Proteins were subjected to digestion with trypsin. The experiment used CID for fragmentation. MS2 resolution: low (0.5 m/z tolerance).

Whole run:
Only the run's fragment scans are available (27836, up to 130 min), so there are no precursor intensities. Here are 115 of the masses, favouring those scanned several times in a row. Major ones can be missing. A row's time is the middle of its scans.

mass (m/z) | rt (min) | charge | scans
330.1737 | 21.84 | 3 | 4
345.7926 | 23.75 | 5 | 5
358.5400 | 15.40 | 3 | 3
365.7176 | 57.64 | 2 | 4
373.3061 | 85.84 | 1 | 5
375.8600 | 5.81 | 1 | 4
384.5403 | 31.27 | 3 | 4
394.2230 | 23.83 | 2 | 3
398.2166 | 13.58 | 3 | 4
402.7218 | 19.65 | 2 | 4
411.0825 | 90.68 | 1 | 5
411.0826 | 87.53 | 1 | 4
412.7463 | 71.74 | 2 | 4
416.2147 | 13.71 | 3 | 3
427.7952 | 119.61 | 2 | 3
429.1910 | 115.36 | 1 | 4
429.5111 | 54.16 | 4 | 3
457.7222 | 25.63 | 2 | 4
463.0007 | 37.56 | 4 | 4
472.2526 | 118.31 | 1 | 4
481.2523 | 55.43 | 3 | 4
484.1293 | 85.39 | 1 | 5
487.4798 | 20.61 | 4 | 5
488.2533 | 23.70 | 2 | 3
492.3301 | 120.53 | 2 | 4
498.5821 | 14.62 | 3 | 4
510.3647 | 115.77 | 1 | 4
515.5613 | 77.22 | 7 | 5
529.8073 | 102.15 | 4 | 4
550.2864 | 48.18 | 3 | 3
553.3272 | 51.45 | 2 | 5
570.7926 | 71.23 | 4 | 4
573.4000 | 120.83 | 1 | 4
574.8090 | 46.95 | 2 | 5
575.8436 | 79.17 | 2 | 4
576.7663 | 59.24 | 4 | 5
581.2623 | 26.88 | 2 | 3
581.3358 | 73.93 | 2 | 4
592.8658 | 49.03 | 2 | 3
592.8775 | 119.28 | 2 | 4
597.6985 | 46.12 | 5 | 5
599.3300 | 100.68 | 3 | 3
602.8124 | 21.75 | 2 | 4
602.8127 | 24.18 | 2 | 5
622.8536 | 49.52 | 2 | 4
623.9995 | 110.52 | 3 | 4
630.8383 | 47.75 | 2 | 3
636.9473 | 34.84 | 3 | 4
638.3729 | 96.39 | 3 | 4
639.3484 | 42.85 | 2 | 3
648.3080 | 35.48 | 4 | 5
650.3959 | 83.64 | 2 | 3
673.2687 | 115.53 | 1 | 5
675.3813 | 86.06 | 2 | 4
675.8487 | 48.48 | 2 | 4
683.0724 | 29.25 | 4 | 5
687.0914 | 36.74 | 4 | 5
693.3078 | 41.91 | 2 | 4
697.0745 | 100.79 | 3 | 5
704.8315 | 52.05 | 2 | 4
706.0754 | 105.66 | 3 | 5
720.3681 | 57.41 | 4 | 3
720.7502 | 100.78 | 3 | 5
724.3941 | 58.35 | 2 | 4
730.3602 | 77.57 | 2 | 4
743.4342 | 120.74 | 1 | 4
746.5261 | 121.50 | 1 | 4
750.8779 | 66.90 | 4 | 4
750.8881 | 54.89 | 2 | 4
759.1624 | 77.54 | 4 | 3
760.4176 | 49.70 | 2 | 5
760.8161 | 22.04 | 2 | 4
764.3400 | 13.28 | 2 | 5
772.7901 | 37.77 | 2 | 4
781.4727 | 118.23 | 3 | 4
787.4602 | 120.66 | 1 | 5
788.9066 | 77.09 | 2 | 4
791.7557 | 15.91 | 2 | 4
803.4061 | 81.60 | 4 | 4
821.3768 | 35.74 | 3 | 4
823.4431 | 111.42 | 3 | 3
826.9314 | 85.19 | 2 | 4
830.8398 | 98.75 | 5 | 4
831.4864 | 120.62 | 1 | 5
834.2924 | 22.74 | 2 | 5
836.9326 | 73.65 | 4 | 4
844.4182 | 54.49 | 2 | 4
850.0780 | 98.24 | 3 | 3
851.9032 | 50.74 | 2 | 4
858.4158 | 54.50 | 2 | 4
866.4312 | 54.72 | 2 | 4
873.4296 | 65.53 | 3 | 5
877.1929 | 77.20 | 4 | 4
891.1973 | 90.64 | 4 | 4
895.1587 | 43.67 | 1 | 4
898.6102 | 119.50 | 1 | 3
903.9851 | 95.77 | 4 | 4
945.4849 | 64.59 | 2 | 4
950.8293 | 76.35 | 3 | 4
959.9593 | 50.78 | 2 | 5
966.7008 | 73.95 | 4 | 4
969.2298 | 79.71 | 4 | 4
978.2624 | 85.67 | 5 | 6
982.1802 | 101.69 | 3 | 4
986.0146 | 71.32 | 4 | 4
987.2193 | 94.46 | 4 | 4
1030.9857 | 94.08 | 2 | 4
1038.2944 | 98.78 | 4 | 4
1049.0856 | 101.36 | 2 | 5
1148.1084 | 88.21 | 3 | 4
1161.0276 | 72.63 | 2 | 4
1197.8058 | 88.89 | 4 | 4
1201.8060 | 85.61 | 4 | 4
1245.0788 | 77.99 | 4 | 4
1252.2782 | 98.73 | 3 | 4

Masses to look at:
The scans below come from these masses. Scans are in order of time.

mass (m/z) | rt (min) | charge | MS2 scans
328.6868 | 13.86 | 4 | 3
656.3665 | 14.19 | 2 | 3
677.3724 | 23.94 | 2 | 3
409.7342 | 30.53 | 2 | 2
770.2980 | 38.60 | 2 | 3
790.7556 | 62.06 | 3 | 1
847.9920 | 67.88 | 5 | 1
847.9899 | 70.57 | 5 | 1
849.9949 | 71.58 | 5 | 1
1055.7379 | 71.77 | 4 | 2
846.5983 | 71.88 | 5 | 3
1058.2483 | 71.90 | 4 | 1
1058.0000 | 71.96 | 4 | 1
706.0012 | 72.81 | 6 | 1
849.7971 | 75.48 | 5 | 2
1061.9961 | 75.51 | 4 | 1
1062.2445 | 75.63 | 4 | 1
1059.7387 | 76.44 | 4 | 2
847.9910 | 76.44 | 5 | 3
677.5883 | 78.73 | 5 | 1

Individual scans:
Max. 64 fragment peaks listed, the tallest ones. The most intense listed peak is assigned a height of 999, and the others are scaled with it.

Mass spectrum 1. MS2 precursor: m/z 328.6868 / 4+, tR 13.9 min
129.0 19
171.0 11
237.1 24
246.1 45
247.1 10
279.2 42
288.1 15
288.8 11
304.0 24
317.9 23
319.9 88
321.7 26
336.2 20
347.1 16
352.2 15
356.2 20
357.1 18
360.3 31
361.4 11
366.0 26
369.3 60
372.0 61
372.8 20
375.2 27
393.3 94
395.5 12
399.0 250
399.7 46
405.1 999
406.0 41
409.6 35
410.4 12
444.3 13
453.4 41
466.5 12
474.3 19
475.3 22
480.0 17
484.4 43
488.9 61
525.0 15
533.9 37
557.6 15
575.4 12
Peptide matches:
1. VVHASDKTVEVK (confidence 99%)
Matched peaks: y2 (246.1) | y3 (375.2) | y8++ (453.4) | y9++ (488.9) | y11+++ (405.1) | b7++ (369.3) | b10++ (533.9) | y11-H2O+++ (399.0)

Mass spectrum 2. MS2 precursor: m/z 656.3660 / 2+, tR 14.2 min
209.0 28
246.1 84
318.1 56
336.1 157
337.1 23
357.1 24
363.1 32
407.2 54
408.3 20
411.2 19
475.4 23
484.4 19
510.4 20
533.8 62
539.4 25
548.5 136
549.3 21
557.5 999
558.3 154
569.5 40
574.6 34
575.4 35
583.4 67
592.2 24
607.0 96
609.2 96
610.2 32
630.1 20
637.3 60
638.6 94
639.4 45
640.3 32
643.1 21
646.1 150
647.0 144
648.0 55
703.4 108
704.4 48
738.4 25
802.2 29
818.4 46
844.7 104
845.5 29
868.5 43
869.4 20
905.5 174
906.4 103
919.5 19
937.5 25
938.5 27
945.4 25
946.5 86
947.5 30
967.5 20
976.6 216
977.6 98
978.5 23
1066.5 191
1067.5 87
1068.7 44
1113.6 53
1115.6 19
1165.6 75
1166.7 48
Peptide matches:
1. VVHASDKTVEVK (confidence 99%)
Matched peaks: y2 (246.1) | y5 (575.4) | y6 (703.4) | y7 (818.4) | y8 (905.5) | y9 (976.6) | y10 (1113.6) | y10++ (557.5) | y11++ (607.0) | b3 (336.1) | b4 (407.2) | b6 (609.2) | b9 (937.5) | b10 (1066.5) | b11 (1165.6) | y3-H2O (357.1) | y10-H2O++ (548.5) | b3-H2O (318.1) | b9-H2O (919.5) | b4 isotope (408.3) | b6 isotope (610.2) | y6 isotope (704.4) | y8 isotope (906.4) | y9 isotope (977.6) | b10 isotope (1067.5) | b11 isotope (1166.7)

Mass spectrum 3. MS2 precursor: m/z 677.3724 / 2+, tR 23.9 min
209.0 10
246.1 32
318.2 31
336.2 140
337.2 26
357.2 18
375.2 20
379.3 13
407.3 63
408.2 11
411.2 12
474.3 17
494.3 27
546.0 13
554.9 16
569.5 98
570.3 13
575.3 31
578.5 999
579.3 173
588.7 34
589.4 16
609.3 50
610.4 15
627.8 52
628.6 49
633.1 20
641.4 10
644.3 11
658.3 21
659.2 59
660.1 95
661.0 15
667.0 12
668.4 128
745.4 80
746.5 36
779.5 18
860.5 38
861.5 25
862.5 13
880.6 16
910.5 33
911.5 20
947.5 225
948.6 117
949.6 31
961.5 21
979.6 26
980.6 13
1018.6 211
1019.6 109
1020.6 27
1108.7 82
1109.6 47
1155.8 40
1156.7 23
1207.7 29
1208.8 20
Against scan 2, the neutral mass is about 42.01 Da heavier. Shared peaks include scan 2's b3, b4, b6, y2 and y5. Shifted by that mass: that scan's b9 to 979.6, b10 to 1108.7, b11 to 1207.7, y6 to 745.4, y7 to 860.5.
Peptide matches:
1. VVHASDK[Acetyl]TVEVK (confidence 99%)
Matched peaks: y2 (246.1) | y3 (375.2) | y5 (575.3) | y6 (745.4) | y7 (860.5) | y8 (947.5) | y9 (1018.6) | y10 (1155.8) | y10++ (578.5) | y11++ (627.8) | b3 (336.2) | b4 (407.3) | b5 (494.3) | b6 (609.3) | b9 (979.6) | b10 (1108.7) | b11 (1207.7) | y10-H2O++ (569.5) | b3-H2O (318.2) | b9-H2O (961.5) | parent-H2O++ (668.4) | b4 isotope (408.2) | b6 isotope (610.4) | y6 isotope (746.5) | y7 isotope (861.5) | y8 isotope (948.6) | b9 isotope (980.6) | y9 isotope (1019.6) | b10 isotope (1109.6) | y10 isotope (1156.7) | b11 isotope (1208.8)

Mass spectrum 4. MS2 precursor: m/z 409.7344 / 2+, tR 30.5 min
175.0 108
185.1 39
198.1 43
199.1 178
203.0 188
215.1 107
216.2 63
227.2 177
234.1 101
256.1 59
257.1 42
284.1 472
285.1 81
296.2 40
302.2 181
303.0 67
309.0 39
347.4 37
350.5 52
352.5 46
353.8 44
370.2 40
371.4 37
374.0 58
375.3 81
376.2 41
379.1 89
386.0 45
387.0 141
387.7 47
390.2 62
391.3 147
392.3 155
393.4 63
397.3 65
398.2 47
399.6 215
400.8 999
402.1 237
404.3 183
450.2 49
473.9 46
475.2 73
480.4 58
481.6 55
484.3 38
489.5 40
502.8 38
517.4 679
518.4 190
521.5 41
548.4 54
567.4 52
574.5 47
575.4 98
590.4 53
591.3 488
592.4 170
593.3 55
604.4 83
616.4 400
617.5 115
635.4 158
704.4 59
Peptide matches:
1. DSVIGLSK (confidence 95%)
Matched peaks: y2 (234.1) | y3 (347.4) | y4 (404.3) | y5 (517.4) | y6 (616.4) | b2 (203.0) | b3 (302.2) | b2-H2O (185.1) | b3-H2O (284.1) | b4-H2O (397.3) | b6-H2O (567.4) | a2 (175.0) | parent-H2O++ (400.8) | y5 isotope (518.4) | y6 isotope (617.5)

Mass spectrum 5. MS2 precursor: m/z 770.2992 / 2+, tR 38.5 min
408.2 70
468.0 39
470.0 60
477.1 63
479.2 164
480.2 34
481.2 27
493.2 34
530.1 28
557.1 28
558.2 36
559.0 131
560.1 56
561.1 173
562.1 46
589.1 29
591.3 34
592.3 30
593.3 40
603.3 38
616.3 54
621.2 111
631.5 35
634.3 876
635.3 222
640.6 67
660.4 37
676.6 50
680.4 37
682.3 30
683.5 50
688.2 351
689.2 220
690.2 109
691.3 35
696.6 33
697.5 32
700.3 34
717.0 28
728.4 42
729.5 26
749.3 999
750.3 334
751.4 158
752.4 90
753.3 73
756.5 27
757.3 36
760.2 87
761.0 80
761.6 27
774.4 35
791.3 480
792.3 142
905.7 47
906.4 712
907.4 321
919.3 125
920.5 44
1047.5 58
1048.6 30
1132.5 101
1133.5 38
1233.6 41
Peptide matches:
1. TC[Carbamidomethyl]AC[Carbamidomethyl]QGLDPETC[Carbamidomethyl]GA (confidence 90%)
Matched peaks: y4 (408.2) | y6 (634.3) | y7 (749.3) | y9 (919.3) | y10 (1047.5) | b4 (493.2) | b5 (621.2) | b7 (791.3) | b8 (906.4) | b10 (1132.5) | b11 (1233.6) | y6-H2O (616.3) | b5-H2O (603.3) | b7-NH3 (774.4) | a5 (593.3) | y6 isotope (635.3) | y7 isotope (750.3) | b7 isotope (792.3) | b8 isotope (907.4) | y9 isotope (920.5) | y10 isotope (1048.6) | b10 isotope (1133.5)

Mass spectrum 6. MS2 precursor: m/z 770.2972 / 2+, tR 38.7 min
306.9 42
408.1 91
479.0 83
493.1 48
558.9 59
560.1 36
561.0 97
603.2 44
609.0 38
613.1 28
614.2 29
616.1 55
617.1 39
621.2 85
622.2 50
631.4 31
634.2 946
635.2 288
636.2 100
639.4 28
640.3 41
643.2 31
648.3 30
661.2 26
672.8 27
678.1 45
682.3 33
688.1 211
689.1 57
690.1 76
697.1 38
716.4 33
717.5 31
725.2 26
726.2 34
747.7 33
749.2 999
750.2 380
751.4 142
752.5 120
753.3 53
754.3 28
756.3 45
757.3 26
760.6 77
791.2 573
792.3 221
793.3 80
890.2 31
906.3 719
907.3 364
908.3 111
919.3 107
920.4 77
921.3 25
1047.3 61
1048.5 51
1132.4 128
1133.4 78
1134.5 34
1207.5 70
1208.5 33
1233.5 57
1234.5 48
The same precursor as scan 5 and at about the same time. The peaks in common include that scan's b8, b10, b11, y4, y6, y7, y9 and y10.
Peptide matches:
1. TC[Carbamidomethyl]AC[Carbamidomethyl]QGLDPETC[Carbamidomethyl]GA (confidence 99%)
Matched peaks: y3 (306.9) | y4 (408.1) | y6 (634.2) | y7 (749.2) | y9 (919.3) | y10 (1047.3) | y11 (1207.5) | b4 (493.1) | b5 (621.2) | b6 (678.1) | b7 (791.2) | b8 (906.3) | b10 (1132.4) | b11 (1233.5) | y6-H2O (616.1) | b5-H2O (603.2) | b6-NH3 (661.2) | y6 isotope (635.2) | y7 isotope (750.2) | b7 isotope (792.3) | b8 isotope (907.3) | y9 isotope (920.4) | y10 isotope (1048.5) | b10 isotope (1133.4) | y11 isotope (1208.5) | b11 isotope (1234.5)

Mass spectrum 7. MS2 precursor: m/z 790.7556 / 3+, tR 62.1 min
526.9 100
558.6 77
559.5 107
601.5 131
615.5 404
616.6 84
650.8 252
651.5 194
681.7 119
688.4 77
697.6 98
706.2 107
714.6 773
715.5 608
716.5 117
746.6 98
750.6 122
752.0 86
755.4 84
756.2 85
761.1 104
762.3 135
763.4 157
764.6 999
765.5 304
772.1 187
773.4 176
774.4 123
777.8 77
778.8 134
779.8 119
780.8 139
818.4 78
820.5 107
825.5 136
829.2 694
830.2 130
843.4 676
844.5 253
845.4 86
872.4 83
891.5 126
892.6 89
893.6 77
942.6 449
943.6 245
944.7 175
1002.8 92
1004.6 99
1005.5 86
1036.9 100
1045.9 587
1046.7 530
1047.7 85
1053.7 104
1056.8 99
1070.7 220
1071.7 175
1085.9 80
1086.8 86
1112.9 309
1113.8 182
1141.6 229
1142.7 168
Peptide matches:
1. AKSDKASEGELLAQVEPEDLIK (confidence 99%)
Matched peaks: y6 (714.6) | y7 (843.4) | y8 (942.6) | y9 (1070.7) | y10 (1141.6) | y14++ (777.8) | y20++ (1085.9) | b6 (601.5) | b7 (688.4) | b11++ (558.6) | b12++ (615.5) | b13++ (650.8) | b15++ (764.6) | b16++ (829.2) | b21++ (1112.9) | y7-H2O (825.5) | y7 isotope (844.5) | y8 isotope (943.6) | y9 isotope (1071.7) | y10 isotope (1142.7)

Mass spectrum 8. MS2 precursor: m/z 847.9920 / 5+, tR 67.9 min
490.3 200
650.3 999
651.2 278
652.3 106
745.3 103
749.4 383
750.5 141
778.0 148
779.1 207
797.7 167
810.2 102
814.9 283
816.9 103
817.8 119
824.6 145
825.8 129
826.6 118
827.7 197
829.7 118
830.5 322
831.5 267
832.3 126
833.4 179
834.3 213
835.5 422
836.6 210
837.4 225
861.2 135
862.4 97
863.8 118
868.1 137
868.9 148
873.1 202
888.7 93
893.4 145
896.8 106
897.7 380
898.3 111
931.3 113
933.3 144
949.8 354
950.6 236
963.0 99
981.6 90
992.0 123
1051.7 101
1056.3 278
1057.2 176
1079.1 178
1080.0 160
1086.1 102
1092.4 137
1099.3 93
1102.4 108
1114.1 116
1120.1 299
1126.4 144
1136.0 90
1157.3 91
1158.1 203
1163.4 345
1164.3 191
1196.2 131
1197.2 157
Peptide matches: unidentified

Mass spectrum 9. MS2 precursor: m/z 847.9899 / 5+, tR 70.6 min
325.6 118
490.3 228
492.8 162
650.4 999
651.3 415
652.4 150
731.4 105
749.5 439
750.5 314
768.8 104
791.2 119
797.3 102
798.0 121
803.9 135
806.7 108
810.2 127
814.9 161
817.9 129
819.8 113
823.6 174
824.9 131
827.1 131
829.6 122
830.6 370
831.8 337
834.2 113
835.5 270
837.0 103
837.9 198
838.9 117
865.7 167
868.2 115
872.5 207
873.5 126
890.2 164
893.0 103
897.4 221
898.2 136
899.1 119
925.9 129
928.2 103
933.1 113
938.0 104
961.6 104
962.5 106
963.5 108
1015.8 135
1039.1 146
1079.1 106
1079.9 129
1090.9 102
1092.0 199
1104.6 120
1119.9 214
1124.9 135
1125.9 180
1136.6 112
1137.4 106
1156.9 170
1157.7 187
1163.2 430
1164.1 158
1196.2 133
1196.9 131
Peptide matches: unassigned

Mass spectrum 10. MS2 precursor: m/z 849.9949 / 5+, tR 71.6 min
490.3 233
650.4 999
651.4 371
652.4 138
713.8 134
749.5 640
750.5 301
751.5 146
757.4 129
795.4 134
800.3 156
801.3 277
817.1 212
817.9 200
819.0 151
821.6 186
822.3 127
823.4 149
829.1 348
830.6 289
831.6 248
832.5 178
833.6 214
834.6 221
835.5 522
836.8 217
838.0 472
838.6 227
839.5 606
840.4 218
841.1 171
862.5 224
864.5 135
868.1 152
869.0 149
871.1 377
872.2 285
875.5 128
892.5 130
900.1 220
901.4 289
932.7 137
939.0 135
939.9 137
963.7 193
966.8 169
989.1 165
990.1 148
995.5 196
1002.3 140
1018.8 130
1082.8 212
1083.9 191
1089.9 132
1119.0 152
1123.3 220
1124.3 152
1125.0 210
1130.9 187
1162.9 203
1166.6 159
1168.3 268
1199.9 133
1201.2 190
Peptide matches:
1. EGRPFSGVTAC[Carbamidomethyl]LDFC[Carbamidomethyl]AHAHRDLHNM[Oxidation]QN[Deamidated]GSTLVC[Carbamidomethyl]TLTR (confidence 50%)
2. EGRPFSGVTAC[Carbamidomethyl]LDFC[Carbamidomethyl]AHAHRDLHNM[Oxidation]Q[Deamidated]NGSTLVC[Carbamidomethyl]TLTR (confidence 15%)
3. EGRPFSGVTAC[Carbamidomethyl]LDFC[Carbamidomethyl]AHAHRDLHN[Deamidated]M[Oxidation]QNGSTLVC[Carbamidomethyl]TLTR (confidence 10%)
4. EGRPFSGVTAC[Carbamidomethyl]LDFC[Carbamidomethyl]AHAHRDLHNM[Oxidation]QNGSTLVC[Carbamidomethyl]TLTR selected as M+1 (confidence 5%)
5. another sequence or form (confidence 20%)
Matched peaks for the leading candidate: y4 (490.3) | y5 (650.4) | y6 (749.5) | y7 (862.5) | b18++ or y17++ (989.1) | y5 isotope (651.4) | y6 isotope (750.5)

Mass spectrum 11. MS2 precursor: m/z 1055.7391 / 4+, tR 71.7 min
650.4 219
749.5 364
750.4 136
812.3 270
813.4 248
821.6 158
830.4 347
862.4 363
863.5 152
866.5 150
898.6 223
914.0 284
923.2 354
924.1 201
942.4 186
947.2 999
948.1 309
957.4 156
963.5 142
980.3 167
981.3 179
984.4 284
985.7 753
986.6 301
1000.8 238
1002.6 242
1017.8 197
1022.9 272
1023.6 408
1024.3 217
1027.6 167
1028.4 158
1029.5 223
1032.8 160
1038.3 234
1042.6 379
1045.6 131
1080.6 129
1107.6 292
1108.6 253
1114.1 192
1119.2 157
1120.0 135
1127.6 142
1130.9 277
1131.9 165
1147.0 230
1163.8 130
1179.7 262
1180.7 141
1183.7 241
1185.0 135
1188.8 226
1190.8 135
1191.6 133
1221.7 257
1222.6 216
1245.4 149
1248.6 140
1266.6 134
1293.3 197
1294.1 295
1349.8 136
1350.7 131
Peptide matches:
1. EGRPFSGVTAC[Carbamidomethyl]LDFC[Trioxidation]AHAHRDLHNMQNGSTLVC[Carbamidomethyl]TLTR (confidence 35%)
2. another sequence or form (confidence 65%)
Matched peaks: y5 (650.4) | y6 (749.5) | y7 (862.4) | y8 (963.5) | y10 (1107.6) | y11 (1221.7) | y12 (1349.8) | y16++ (923.2) | y22++ (1266.6) | b8 (830.4) | b21++ (1188.8) | b18++ or b10-H2O (984.4) | y6 isotope (750.4) | y7 isotope (863.5) | y10 isotope (1108.6) | y11 isotope (1222.6) | y12 isotope (1350.7)

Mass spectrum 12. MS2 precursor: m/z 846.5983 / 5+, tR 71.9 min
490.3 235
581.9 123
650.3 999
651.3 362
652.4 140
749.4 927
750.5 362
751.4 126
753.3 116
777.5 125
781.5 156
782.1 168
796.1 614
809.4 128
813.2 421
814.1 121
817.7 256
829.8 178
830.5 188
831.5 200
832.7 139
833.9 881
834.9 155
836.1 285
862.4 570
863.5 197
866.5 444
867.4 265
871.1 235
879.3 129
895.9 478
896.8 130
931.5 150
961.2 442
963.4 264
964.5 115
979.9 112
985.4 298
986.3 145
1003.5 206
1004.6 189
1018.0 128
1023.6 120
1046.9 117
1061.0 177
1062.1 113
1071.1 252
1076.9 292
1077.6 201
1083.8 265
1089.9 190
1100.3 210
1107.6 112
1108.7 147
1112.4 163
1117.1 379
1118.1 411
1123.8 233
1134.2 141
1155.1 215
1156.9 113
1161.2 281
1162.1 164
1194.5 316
Peptide matches:
1. EGRPFSGVTAC[Carbamidomethyl]LDFC[Carbamidomethyl]AHAHRDLHNMQNGSTLVC[Carbamidomethyl]TLTR (confidence 90%)
Matched peaks: y4 (490.3) | y5 (650.3) | y6 (749.4) | y7 (862.4) | y8 (963.4) | y10 (1107.6) | y15++ (866.5) | b9 (931.5) | b11++ (581.9) | b10-NH3 or y25+++ (985.4) | y5 isotope (651.3) | y6 isotope (750.5) | y7 isotope (863.5) | y8 isotope (964.5)

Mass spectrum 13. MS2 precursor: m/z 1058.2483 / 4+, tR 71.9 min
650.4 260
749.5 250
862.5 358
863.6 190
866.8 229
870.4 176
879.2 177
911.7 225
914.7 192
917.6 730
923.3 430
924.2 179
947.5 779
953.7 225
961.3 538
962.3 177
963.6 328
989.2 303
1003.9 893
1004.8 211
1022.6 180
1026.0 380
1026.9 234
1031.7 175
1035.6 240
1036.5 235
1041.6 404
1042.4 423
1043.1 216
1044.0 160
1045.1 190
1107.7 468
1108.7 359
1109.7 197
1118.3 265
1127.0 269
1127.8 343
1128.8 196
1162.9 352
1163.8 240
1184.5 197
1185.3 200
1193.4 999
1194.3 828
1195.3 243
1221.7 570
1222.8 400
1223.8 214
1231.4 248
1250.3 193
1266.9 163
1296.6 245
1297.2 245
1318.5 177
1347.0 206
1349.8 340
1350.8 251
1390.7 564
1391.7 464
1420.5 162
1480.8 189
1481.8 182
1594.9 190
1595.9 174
Peptide matches:
1. EGRPFSGVTAC[Carbamidomethyl]LDFC[Carbamidomethyl]AHAHRDLHNMQNGSTLVC[Carbamidomethyl]TLTR selected as M+1 (confidence 80%)
2. EGRPFSGVTAC[Carbamidomethyl]LDFC[Carbamidomethyl]AHAHRDLHNMQN[Deamidated]GSTLVC[Carbamidomethyl]TLTR (confidence 15%)
The extra dalton could be deamidation or an isotope peak.
Matched peaks for the leading candidate: y5 (650.4) | y6 (749.5) | y7 (862.5) | y8 (963.6) | y10 (1107.7) | y11 (1221.7) | y12 (1349.8) | y13 (1480.8) | y14 (1594.9) | y16++ (923.3) | y20++ (1162.9) | y21++ (1231.4) | y22++ (1266.9) | y24++ (1420.5) | y24+++ (947.5) | y34+++ (1296.6) | b13 (1390.7) | b17++ (953.7) | b18++ (989.2) | b21++ (1193.4) | b23++ (1318.5) | b26+++ (1003.9) | b27+++ (1041.6) | y19-H2O++ (1118.3) | y7 isotope (863.6) | y10 isotope (1108.7) | y11 isotope (1222.8) | y12 isotope (1350.8) | b13 isotope (1391.7) | y13 isotope (1481.8) | y14 isotope (1595.9)

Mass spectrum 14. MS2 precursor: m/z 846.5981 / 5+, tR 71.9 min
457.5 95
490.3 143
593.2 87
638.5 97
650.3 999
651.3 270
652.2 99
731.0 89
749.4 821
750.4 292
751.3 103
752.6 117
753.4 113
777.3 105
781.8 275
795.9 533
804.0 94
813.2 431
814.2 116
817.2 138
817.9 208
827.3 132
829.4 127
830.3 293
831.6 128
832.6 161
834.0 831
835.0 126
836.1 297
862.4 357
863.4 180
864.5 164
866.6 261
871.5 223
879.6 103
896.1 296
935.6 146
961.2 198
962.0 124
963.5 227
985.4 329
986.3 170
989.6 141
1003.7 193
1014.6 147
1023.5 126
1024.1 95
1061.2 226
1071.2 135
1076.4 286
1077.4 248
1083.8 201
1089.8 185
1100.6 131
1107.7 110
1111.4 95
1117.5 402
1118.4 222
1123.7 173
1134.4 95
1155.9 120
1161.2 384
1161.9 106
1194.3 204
The same precursor as scan 12 and at about the same time. The peaks in common include that scan's y4, y5, y6, y7, y8, y10 and y15++.
Peptide matches:
1. EGRPFSGVTAC[Carbamidomethyl]LDFC[Carbamidomethyl]AHAHRDLHNMQNGSTLVC[Carbamidomethyl]TLTR (confidence 90%)
Matched peaks: y4 (490.3) | y5 (650.3) | y6 (749.4) | y7 (862.4) | y8 (963.5) | y10 (1107.7) | y15++ (866.6) | b8 (830.3) | b21+++ (795.9) | y25+++ or b10-NH3 (985.4) | y5 isotope (651.3) | y6 isotope (750.4) | y7 isotope (863.4)

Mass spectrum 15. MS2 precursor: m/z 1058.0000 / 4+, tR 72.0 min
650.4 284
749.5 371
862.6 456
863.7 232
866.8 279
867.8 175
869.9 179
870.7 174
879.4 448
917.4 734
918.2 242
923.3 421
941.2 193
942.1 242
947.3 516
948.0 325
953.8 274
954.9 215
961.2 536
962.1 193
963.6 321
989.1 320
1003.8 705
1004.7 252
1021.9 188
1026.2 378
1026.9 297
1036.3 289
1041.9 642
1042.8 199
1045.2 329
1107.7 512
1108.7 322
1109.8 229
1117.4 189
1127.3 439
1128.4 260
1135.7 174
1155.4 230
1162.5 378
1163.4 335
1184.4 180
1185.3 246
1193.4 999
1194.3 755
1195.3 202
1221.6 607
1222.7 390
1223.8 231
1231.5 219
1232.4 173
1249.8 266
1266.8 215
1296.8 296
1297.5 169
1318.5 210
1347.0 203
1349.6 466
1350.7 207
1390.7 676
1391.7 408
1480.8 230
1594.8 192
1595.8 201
Same neutral mass as scan 12, at another charge and at about the same time. Shared peaks include scan 12's y5, y6, y7, y8, y10 and y15++.
Peptide matches:
1. EGRPFSGVTAC[Carbamidomethyl]LDFC[Carbamidomethyl]AHAHRDLHNMQNGSTLVC[Carbamidomethyl]TLTR (confidence 99%)
Matched peaks: y5 (650.4) | y6 (749.5) | y7 (862.6) | y8 (963.6) | y10 (1107.7) | y11 (1221.6) | y12 (1349.6) | y13 (1480.8) | y14 (1594.8) | y15++ (866.8) | y16++ (923.3) | y19++ (1127.3) | y21++ (1231.5) | y22++ (1266.8) | y23++ (1347.0) | y24+++ (947.3) | b13 (1390.7) | b17++ (953.8) | b18++ (989.1) | b20++ (1135.7) | b21++ (1193.4) | b22++ (1249.8) | b23++ (1318.5) | b23+++ (879.4) | b24+++ (917.4) | b25+++ (961.2) | b26+++ (1003.8) | b11 or y20++ (1162.5) | y7 isotope (863.7) | y10 isotope (1108.7) | y11 isotope (1222.7) | y12 isotope (1350.7) | b13 isotope (1391.7) | y14 isotope (1595.8)

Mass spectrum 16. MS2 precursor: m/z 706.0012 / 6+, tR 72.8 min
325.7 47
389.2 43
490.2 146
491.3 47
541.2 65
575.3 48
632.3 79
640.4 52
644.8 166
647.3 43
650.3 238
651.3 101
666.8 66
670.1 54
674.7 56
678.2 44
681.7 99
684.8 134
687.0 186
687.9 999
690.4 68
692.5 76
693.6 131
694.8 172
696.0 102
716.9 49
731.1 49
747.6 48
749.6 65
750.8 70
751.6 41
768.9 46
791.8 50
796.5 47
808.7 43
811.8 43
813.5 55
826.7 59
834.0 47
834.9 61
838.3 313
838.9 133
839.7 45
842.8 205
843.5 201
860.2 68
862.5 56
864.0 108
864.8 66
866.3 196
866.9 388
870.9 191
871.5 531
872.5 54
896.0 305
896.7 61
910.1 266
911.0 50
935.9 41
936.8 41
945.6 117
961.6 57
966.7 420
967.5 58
Peptide matches:
1. EGRPFSGVTAC[Carbamidomethyl]LDFC[Carbamidomethyl]AHAHRDLHNMQNGSTLVC[Carbamidomethyl]TLTR selected as M+2 (confidence 75%)
2. EGRPFSGVTAC[Carbamidomethyl]LDFC[Carbamidomethyl]AHAHRDLHNMQN[Deamidated]GSTLVC[Carbamidomethyl]TLTR selected as M+1 (confidence 10%)
3. another sequence or form (confidence 15%)
The extra dalton could be deamidation or an isotope peak.
Matched peaks for the leading candidate: y3 (389.2) | y4 (490.2) | y5 (650.3) | y7 (862.5) | b13++ (696.0) | y5-H2O (632.3) | y8-H2O (945.6) | y4 isotope (491.3) | y5 isotope (651.3)

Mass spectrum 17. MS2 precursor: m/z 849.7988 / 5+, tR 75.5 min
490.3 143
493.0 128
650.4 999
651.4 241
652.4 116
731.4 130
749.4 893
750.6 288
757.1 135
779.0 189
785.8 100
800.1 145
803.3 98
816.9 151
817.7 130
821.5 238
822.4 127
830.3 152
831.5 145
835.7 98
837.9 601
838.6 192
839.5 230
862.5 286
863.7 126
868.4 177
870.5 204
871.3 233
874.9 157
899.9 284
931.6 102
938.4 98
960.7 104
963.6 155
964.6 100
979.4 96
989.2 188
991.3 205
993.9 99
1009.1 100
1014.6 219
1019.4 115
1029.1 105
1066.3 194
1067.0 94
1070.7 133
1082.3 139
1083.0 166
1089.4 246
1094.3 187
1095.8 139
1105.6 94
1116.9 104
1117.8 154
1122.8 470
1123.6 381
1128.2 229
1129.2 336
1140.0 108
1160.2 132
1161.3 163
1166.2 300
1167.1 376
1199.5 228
Relative to scan 15, the neutral mass is about 15.99 Da heavier. Shared peaks include that scan's b18++, y5, y6, y7 and y8.
Peptide matches:
1. EGRPFSGVTAC[Carbamidomethyl]LDFC[Carbamidomethyl]AHAHRDLHNM[Oxidation]QNGSTLVC[Carbamidomethyl]TLTR (confidence 90%)
Matched peaks: y4 (490.3) | y5 (650.4) | y6 (749.4) | y7 (862.5) | y8 (963.6) | b8 (830.3) | b9 (931.6) | b18++ (989.2) | b7 or y6-H2O (731.4) | y5 isotope (651.4) | y6 isotope (750.6) | y7 isotope (863.7) | y8 isotope (964.6)

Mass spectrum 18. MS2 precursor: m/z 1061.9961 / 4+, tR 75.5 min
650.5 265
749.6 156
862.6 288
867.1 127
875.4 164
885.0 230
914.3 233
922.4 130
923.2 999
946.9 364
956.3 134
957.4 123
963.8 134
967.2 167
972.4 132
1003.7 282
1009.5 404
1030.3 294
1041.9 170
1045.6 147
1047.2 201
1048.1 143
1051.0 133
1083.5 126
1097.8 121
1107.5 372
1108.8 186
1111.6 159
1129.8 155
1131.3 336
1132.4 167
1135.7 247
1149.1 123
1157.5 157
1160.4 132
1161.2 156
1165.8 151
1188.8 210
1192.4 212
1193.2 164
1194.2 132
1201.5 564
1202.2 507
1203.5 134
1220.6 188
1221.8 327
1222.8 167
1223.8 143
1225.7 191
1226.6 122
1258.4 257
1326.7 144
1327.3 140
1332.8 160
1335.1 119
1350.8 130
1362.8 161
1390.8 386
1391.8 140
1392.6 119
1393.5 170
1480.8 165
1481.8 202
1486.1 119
The same neutral mass as scan 17, at another charge and at about the same time. Recurring here: that scan's y5, y6, y7 and y8.
Peptide matches:
1. EGRPFSGVTAC[Carbamidomethyl]LDFC[Carbamidomethyl]AHAHRDLHNM[Oxidation]QNGSTLVC[Carbamidomethyl]TLTR (confidence 85%)
2. another sequence or form (confidence 15%)
Matched peaks: y5 (650.5) | y6 (749.6) | y7 (862.6) | y8 (963.8) | y11 (1221.8) | y25++ (1486.1) | b13 (1390.8) | b16++ (885.0) | y12-NH3 (1332.8) | a13 (1362.8) | y11 isotope (1222.8) | b13 isotope (1391.8)

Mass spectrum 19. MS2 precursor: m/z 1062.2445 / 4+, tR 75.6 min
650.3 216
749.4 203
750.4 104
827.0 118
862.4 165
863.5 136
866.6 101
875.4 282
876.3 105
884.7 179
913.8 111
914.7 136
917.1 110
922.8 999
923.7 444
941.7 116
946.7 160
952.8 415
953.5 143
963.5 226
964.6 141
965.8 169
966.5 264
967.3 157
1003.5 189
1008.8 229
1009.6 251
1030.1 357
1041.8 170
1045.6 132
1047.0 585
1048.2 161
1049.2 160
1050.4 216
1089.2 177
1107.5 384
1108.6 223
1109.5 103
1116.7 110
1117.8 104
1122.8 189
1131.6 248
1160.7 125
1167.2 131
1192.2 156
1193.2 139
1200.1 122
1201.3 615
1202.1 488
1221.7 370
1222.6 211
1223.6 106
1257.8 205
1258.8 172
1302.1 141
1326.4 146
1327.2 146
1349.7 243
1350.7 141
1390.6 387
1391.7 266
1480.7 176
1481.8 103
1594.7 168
Peptide matches:
1. EGRPFSGVTAC[Carbamidomethyl]LDFC[Carbamidomethyl]AHAHRDLHNM[Oxidation]QNGSTLVC[Carbamidomethyl]TLTR selected as M+1 (confidence 55%)
2. EGRPFSGVTAC[Carbamidomethyl]LDFC[Carbamidomethyl]AHAHRDLHNM[Oxidation]QN[Deamidated]GSTLVC[Carbamidomethyl]TLTR (confidence 30%)
3. another sequence or form (confidence 15%)
Matched peaks for the leading candidate: y5 (650.3) | y6 (749.4) | y7 (862.4) | y8 (963.5) | y10 (1107.5) | y11 (1221.7) | y12 (1349.7) | y24+++ (952.8) | b13 (1390.6) | b17++ (953.5) | b27+++ (1047.0) | y6 isotope (750.4) | y8 isotope (964.6) | y10 isotope (1108.6) | y11 isotope (1222.6) | y12 isotope (1350.7) | b13 isotope (1391.7)

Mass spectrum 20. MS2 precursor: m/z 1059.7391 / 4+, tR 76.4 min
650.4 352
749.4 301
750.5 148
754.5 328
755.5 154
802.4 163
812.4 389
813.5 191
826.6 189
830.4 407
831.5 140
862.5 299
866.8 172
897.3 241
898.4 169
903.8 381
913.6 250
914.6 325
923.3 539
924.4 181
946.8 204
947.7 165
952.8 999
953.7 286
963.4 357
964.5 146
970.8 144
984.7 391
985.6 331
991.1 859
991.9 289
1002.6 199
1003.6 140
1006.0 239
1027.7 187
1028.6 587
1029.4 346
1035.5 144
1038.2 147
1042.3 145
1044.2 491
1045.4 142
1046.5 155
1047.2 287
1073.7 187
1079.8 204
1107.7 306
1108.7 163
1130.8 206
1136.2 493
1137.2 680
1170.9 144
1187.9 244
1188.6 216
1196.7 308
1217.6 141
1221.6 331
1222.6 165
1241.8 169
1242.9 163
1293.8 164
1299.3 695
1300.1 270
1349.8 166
Against scan 18, the neutral mass is about 9.03 Da lighter. Shared peaks include scan 18's y5, y6, y7 and y11.
Peptide matches:
1. EGRPFSGVTAC[Trioxidation]LDFC[Carbamidomethyl]AHAHRDLHNM[Oxidation]QNGSTLVC[Carbamidomethyl]TLTR (confidence 70%)
2. another sequence or form (confidence 30%)
Matched peaks: y5 (650.4) | y6 (749.4) | y7 (862.5) | y10 (1107.7) | y11 (1221.6) | y12 (1349.8) | y20++ (1170.9) | y23+++ (903.8) | y24+++ (952.8) | y25+++ (991.1) | y26+++ (1028.6) | y29+++ (1136.2) | b8 (830.4) | b10 (1002.6) | b18++ (984.7) | b20+++ (754.5) | b8-H2O (812.4) | a8 (802.4) | y8 or b25+++ (963.4) | y6 isotope (750.5) | b8-H2O isotope (813.5) | b8 isotope (831.5) | b10 isotope (1003.6) | y10 isotope (1108.7) | y11 isotope (1222.6)

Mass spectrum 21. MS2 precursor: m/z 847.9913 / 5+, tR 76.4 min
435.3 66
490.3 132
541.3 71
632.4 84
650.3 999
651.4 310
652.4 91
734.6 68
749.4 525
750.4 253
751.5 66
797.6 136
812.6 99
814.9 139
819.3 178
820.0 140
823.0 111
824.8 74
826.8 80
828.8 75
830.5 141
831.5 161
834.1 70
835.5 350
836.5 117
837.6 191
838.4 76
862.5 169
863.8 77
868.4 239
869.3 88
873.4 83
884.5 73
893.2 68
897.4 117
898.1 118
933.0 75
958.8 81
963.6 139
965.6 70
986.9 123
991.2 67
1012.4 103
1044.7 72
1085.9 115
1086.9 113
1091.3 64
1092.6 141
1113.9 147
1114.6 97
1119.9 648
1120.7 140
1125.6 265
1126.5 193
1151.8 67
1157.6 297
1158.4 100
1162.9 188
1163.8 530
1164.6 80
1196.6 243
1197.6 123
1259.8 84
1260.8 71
Peptide matches: unassigned

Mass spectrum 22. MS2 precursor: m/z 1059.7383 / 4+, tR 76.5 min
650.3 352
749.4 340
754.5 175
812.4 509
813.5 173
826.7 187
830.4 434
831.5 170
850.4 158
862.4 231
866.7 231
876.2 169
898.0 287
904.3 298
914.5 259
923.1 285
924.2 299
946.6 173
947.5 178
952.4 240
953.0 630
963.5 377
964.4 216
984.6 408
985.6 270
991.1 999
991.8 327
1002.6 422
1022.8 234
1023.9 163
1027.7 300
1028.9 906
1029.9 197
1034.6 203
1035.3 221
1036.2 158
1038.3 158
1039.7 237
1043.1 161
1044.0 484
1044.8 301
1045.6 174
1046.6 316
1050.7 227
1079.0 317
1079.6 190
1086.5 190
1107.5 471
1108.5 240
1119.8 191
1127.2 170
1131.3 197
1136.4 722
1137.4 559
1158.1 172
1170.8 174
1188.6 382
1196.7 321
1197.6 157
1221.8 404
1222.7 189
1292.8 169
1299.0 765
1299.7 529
Compared with scan 18, this peptide measures about 9.03 Da lighter. The peaks in common include that scan's y5, y6, y7, y8 and y11.
Peptide matches:
1. EGRPFSGVTAC[Trioxidation]LDFC[Carbamidomethyl]AHAHRDLHNM[Oxidation]QNGSTLVC[Carbamidomethyl]TLTR (confidence 65%)
2. another sequence or form (confidence 35%)
Matched peaks: y5 (650.3) | y6 (749.4) | y7 (862.4) | y8 (963.5) | y9 (1050.7) | y10 (1107.5) | y11 (1221.8) | y20++ (1170.8) | y25+++ (991.1) | y27+++ (1079.0) | b8 (830.4) | b10 (1002.6) | b18++ (984.6) | b20++ (1131.3) | b21++ (1188.6) | b27+++ or b19-H2O++ (1044.0) | y29+++ or b11-NH3 (1136.4) | b8 isotope (831.5) | y8 isotope (964.4) | y10 isotope (1108.5) | y11 isotope (1222.7)

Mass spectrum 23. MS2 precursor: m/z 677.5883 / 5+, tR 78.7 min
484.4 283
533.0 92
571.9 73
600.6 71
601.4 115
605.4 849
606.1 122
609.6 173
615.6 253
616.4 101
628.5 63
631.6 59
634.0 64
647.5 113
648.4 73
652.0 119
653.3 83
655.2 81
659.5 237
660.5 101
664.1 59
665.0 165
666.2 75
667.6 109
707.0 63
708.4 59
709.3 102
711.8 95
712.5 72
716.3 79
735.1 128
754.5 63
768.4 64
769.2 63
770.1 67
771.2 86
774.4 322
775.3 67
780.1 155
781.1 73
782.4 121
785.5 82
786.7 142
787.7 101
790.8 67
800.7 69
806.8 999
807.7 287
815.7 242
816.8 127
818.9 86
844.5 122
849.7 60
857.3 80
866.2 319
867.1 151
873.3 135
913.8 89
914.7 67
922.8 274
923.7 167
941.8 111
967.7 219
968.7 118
Peptide matches:
1. IKEIKELLPPVALLEKFPATENAANTVAHAR (confidence 80%)
2. another sequence or form (confidence 20%)
Matched peaks: y7 (768.4) | y15++ (785.5) | y22+++ (774.4) | y23+++ (806.8) | b8 (967.7) | b9++ (533.0) | b4 or b8++ (484.4) | b8 isotope (968.7)

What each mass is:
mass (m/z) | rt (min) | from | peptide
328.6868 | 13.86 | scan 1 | VVHASDKTVEVK
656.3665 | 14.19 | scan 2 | VVHASDKTVEVK
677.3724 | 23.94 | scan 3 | VVHASDK[Acetyl]TVEVK
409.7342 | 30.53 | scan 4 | DSVIGLSK
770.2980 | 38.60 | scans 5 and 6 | TC[Carbamidomethyl]AC[Carbamidomethyl]QGLDPETC[Carbamidomethyl]GA
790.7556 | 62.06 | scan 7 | AKSDKASEGELLAQVEPEDLIK
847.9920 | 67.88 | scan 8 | unassigned
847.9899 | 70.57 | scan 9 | unassigned
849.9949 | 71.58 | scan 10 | EGRPFSGVTAC[Carbamidomethyl]LDFC[Carbamidomethyl]AHAHRDLHNM[Oxidation]QN[Deamidated]GSTLVC[Carbamidomethyl]TLTR (modification uncertain)
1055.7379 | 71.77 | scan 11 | EGRPFSGVTAC[Carbamidomethyl]LDFC[Trioxidation]AHAHRDLHNMQNGSTLVC[Carbamidomethyl]TLTR (only a guess)
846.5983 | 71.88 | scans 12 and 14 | EGRPFSGVTAC[Carbamidomethyl]LDFC[Carbamidomethyl]AHAHRDLHNMQNGSTLVC[Carbamidomethyl]TLTR
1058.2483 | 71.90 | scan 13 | EGRPFSGVTAC[Carbamidomethyl]LDFC[Carbamidomethyl]AHAHRDLHNMQNGSTLVC[Carbamidomethyl]TLTR selected as M+1 (uncertain)
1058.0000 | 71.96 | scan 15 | EGRPFSGVTAC[Carbamidomethyl]LDFC[Carbamidomethyl]AHAHRDLHNMQNGSTLVC[Carbamidomethyl]TLTR
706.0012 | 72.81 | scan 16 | EGRPFSGVTAC[Carbamidomethyl]LDFC[Carbamidomethyl]AHAHRDLHNMQNGSTLVC[Carbamidomethyl]TLTR selected as M+2 (uncertain)
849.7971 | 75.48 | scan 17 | EGRPFSGVTAC[Carbamidomethyl]LDFC[Carbamidomethyl]AHAHRDLHNM[Oxidation]QNGSTLVC[Carbamidomethyl]TLTR
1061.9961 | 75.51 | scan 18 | EGRPFSGVTAC[Carbamidomethyl]LDFC[Carbamidomethyl]AHAHRDLHNM[Oxidation]QNGSTLVC[Carbamidomethyl]TLTR
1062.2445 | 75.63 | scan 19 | EGRPFSGVTAC[Carbamidomethyl]LDFC[Carbamidomethyl]AHAHRDLHNM[Oxidation]QNGSTLVC[Carbamidomethyl]TLTR selected as M+1 (modification uncertain)
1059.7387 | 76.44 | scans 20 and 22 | EGRPFSGVTAC[Trioxidation]LDFC[Carbamidomethyl]AHAHRDLHNM[Oxidation]QNGSTLVC[Carbamidomethyl]TLTR (uncertain)
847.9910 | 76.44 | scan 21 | unassigned
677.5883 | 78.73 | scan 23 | IKEIKELLPPVALLEKFPATENAANTVAHAR (uncertain)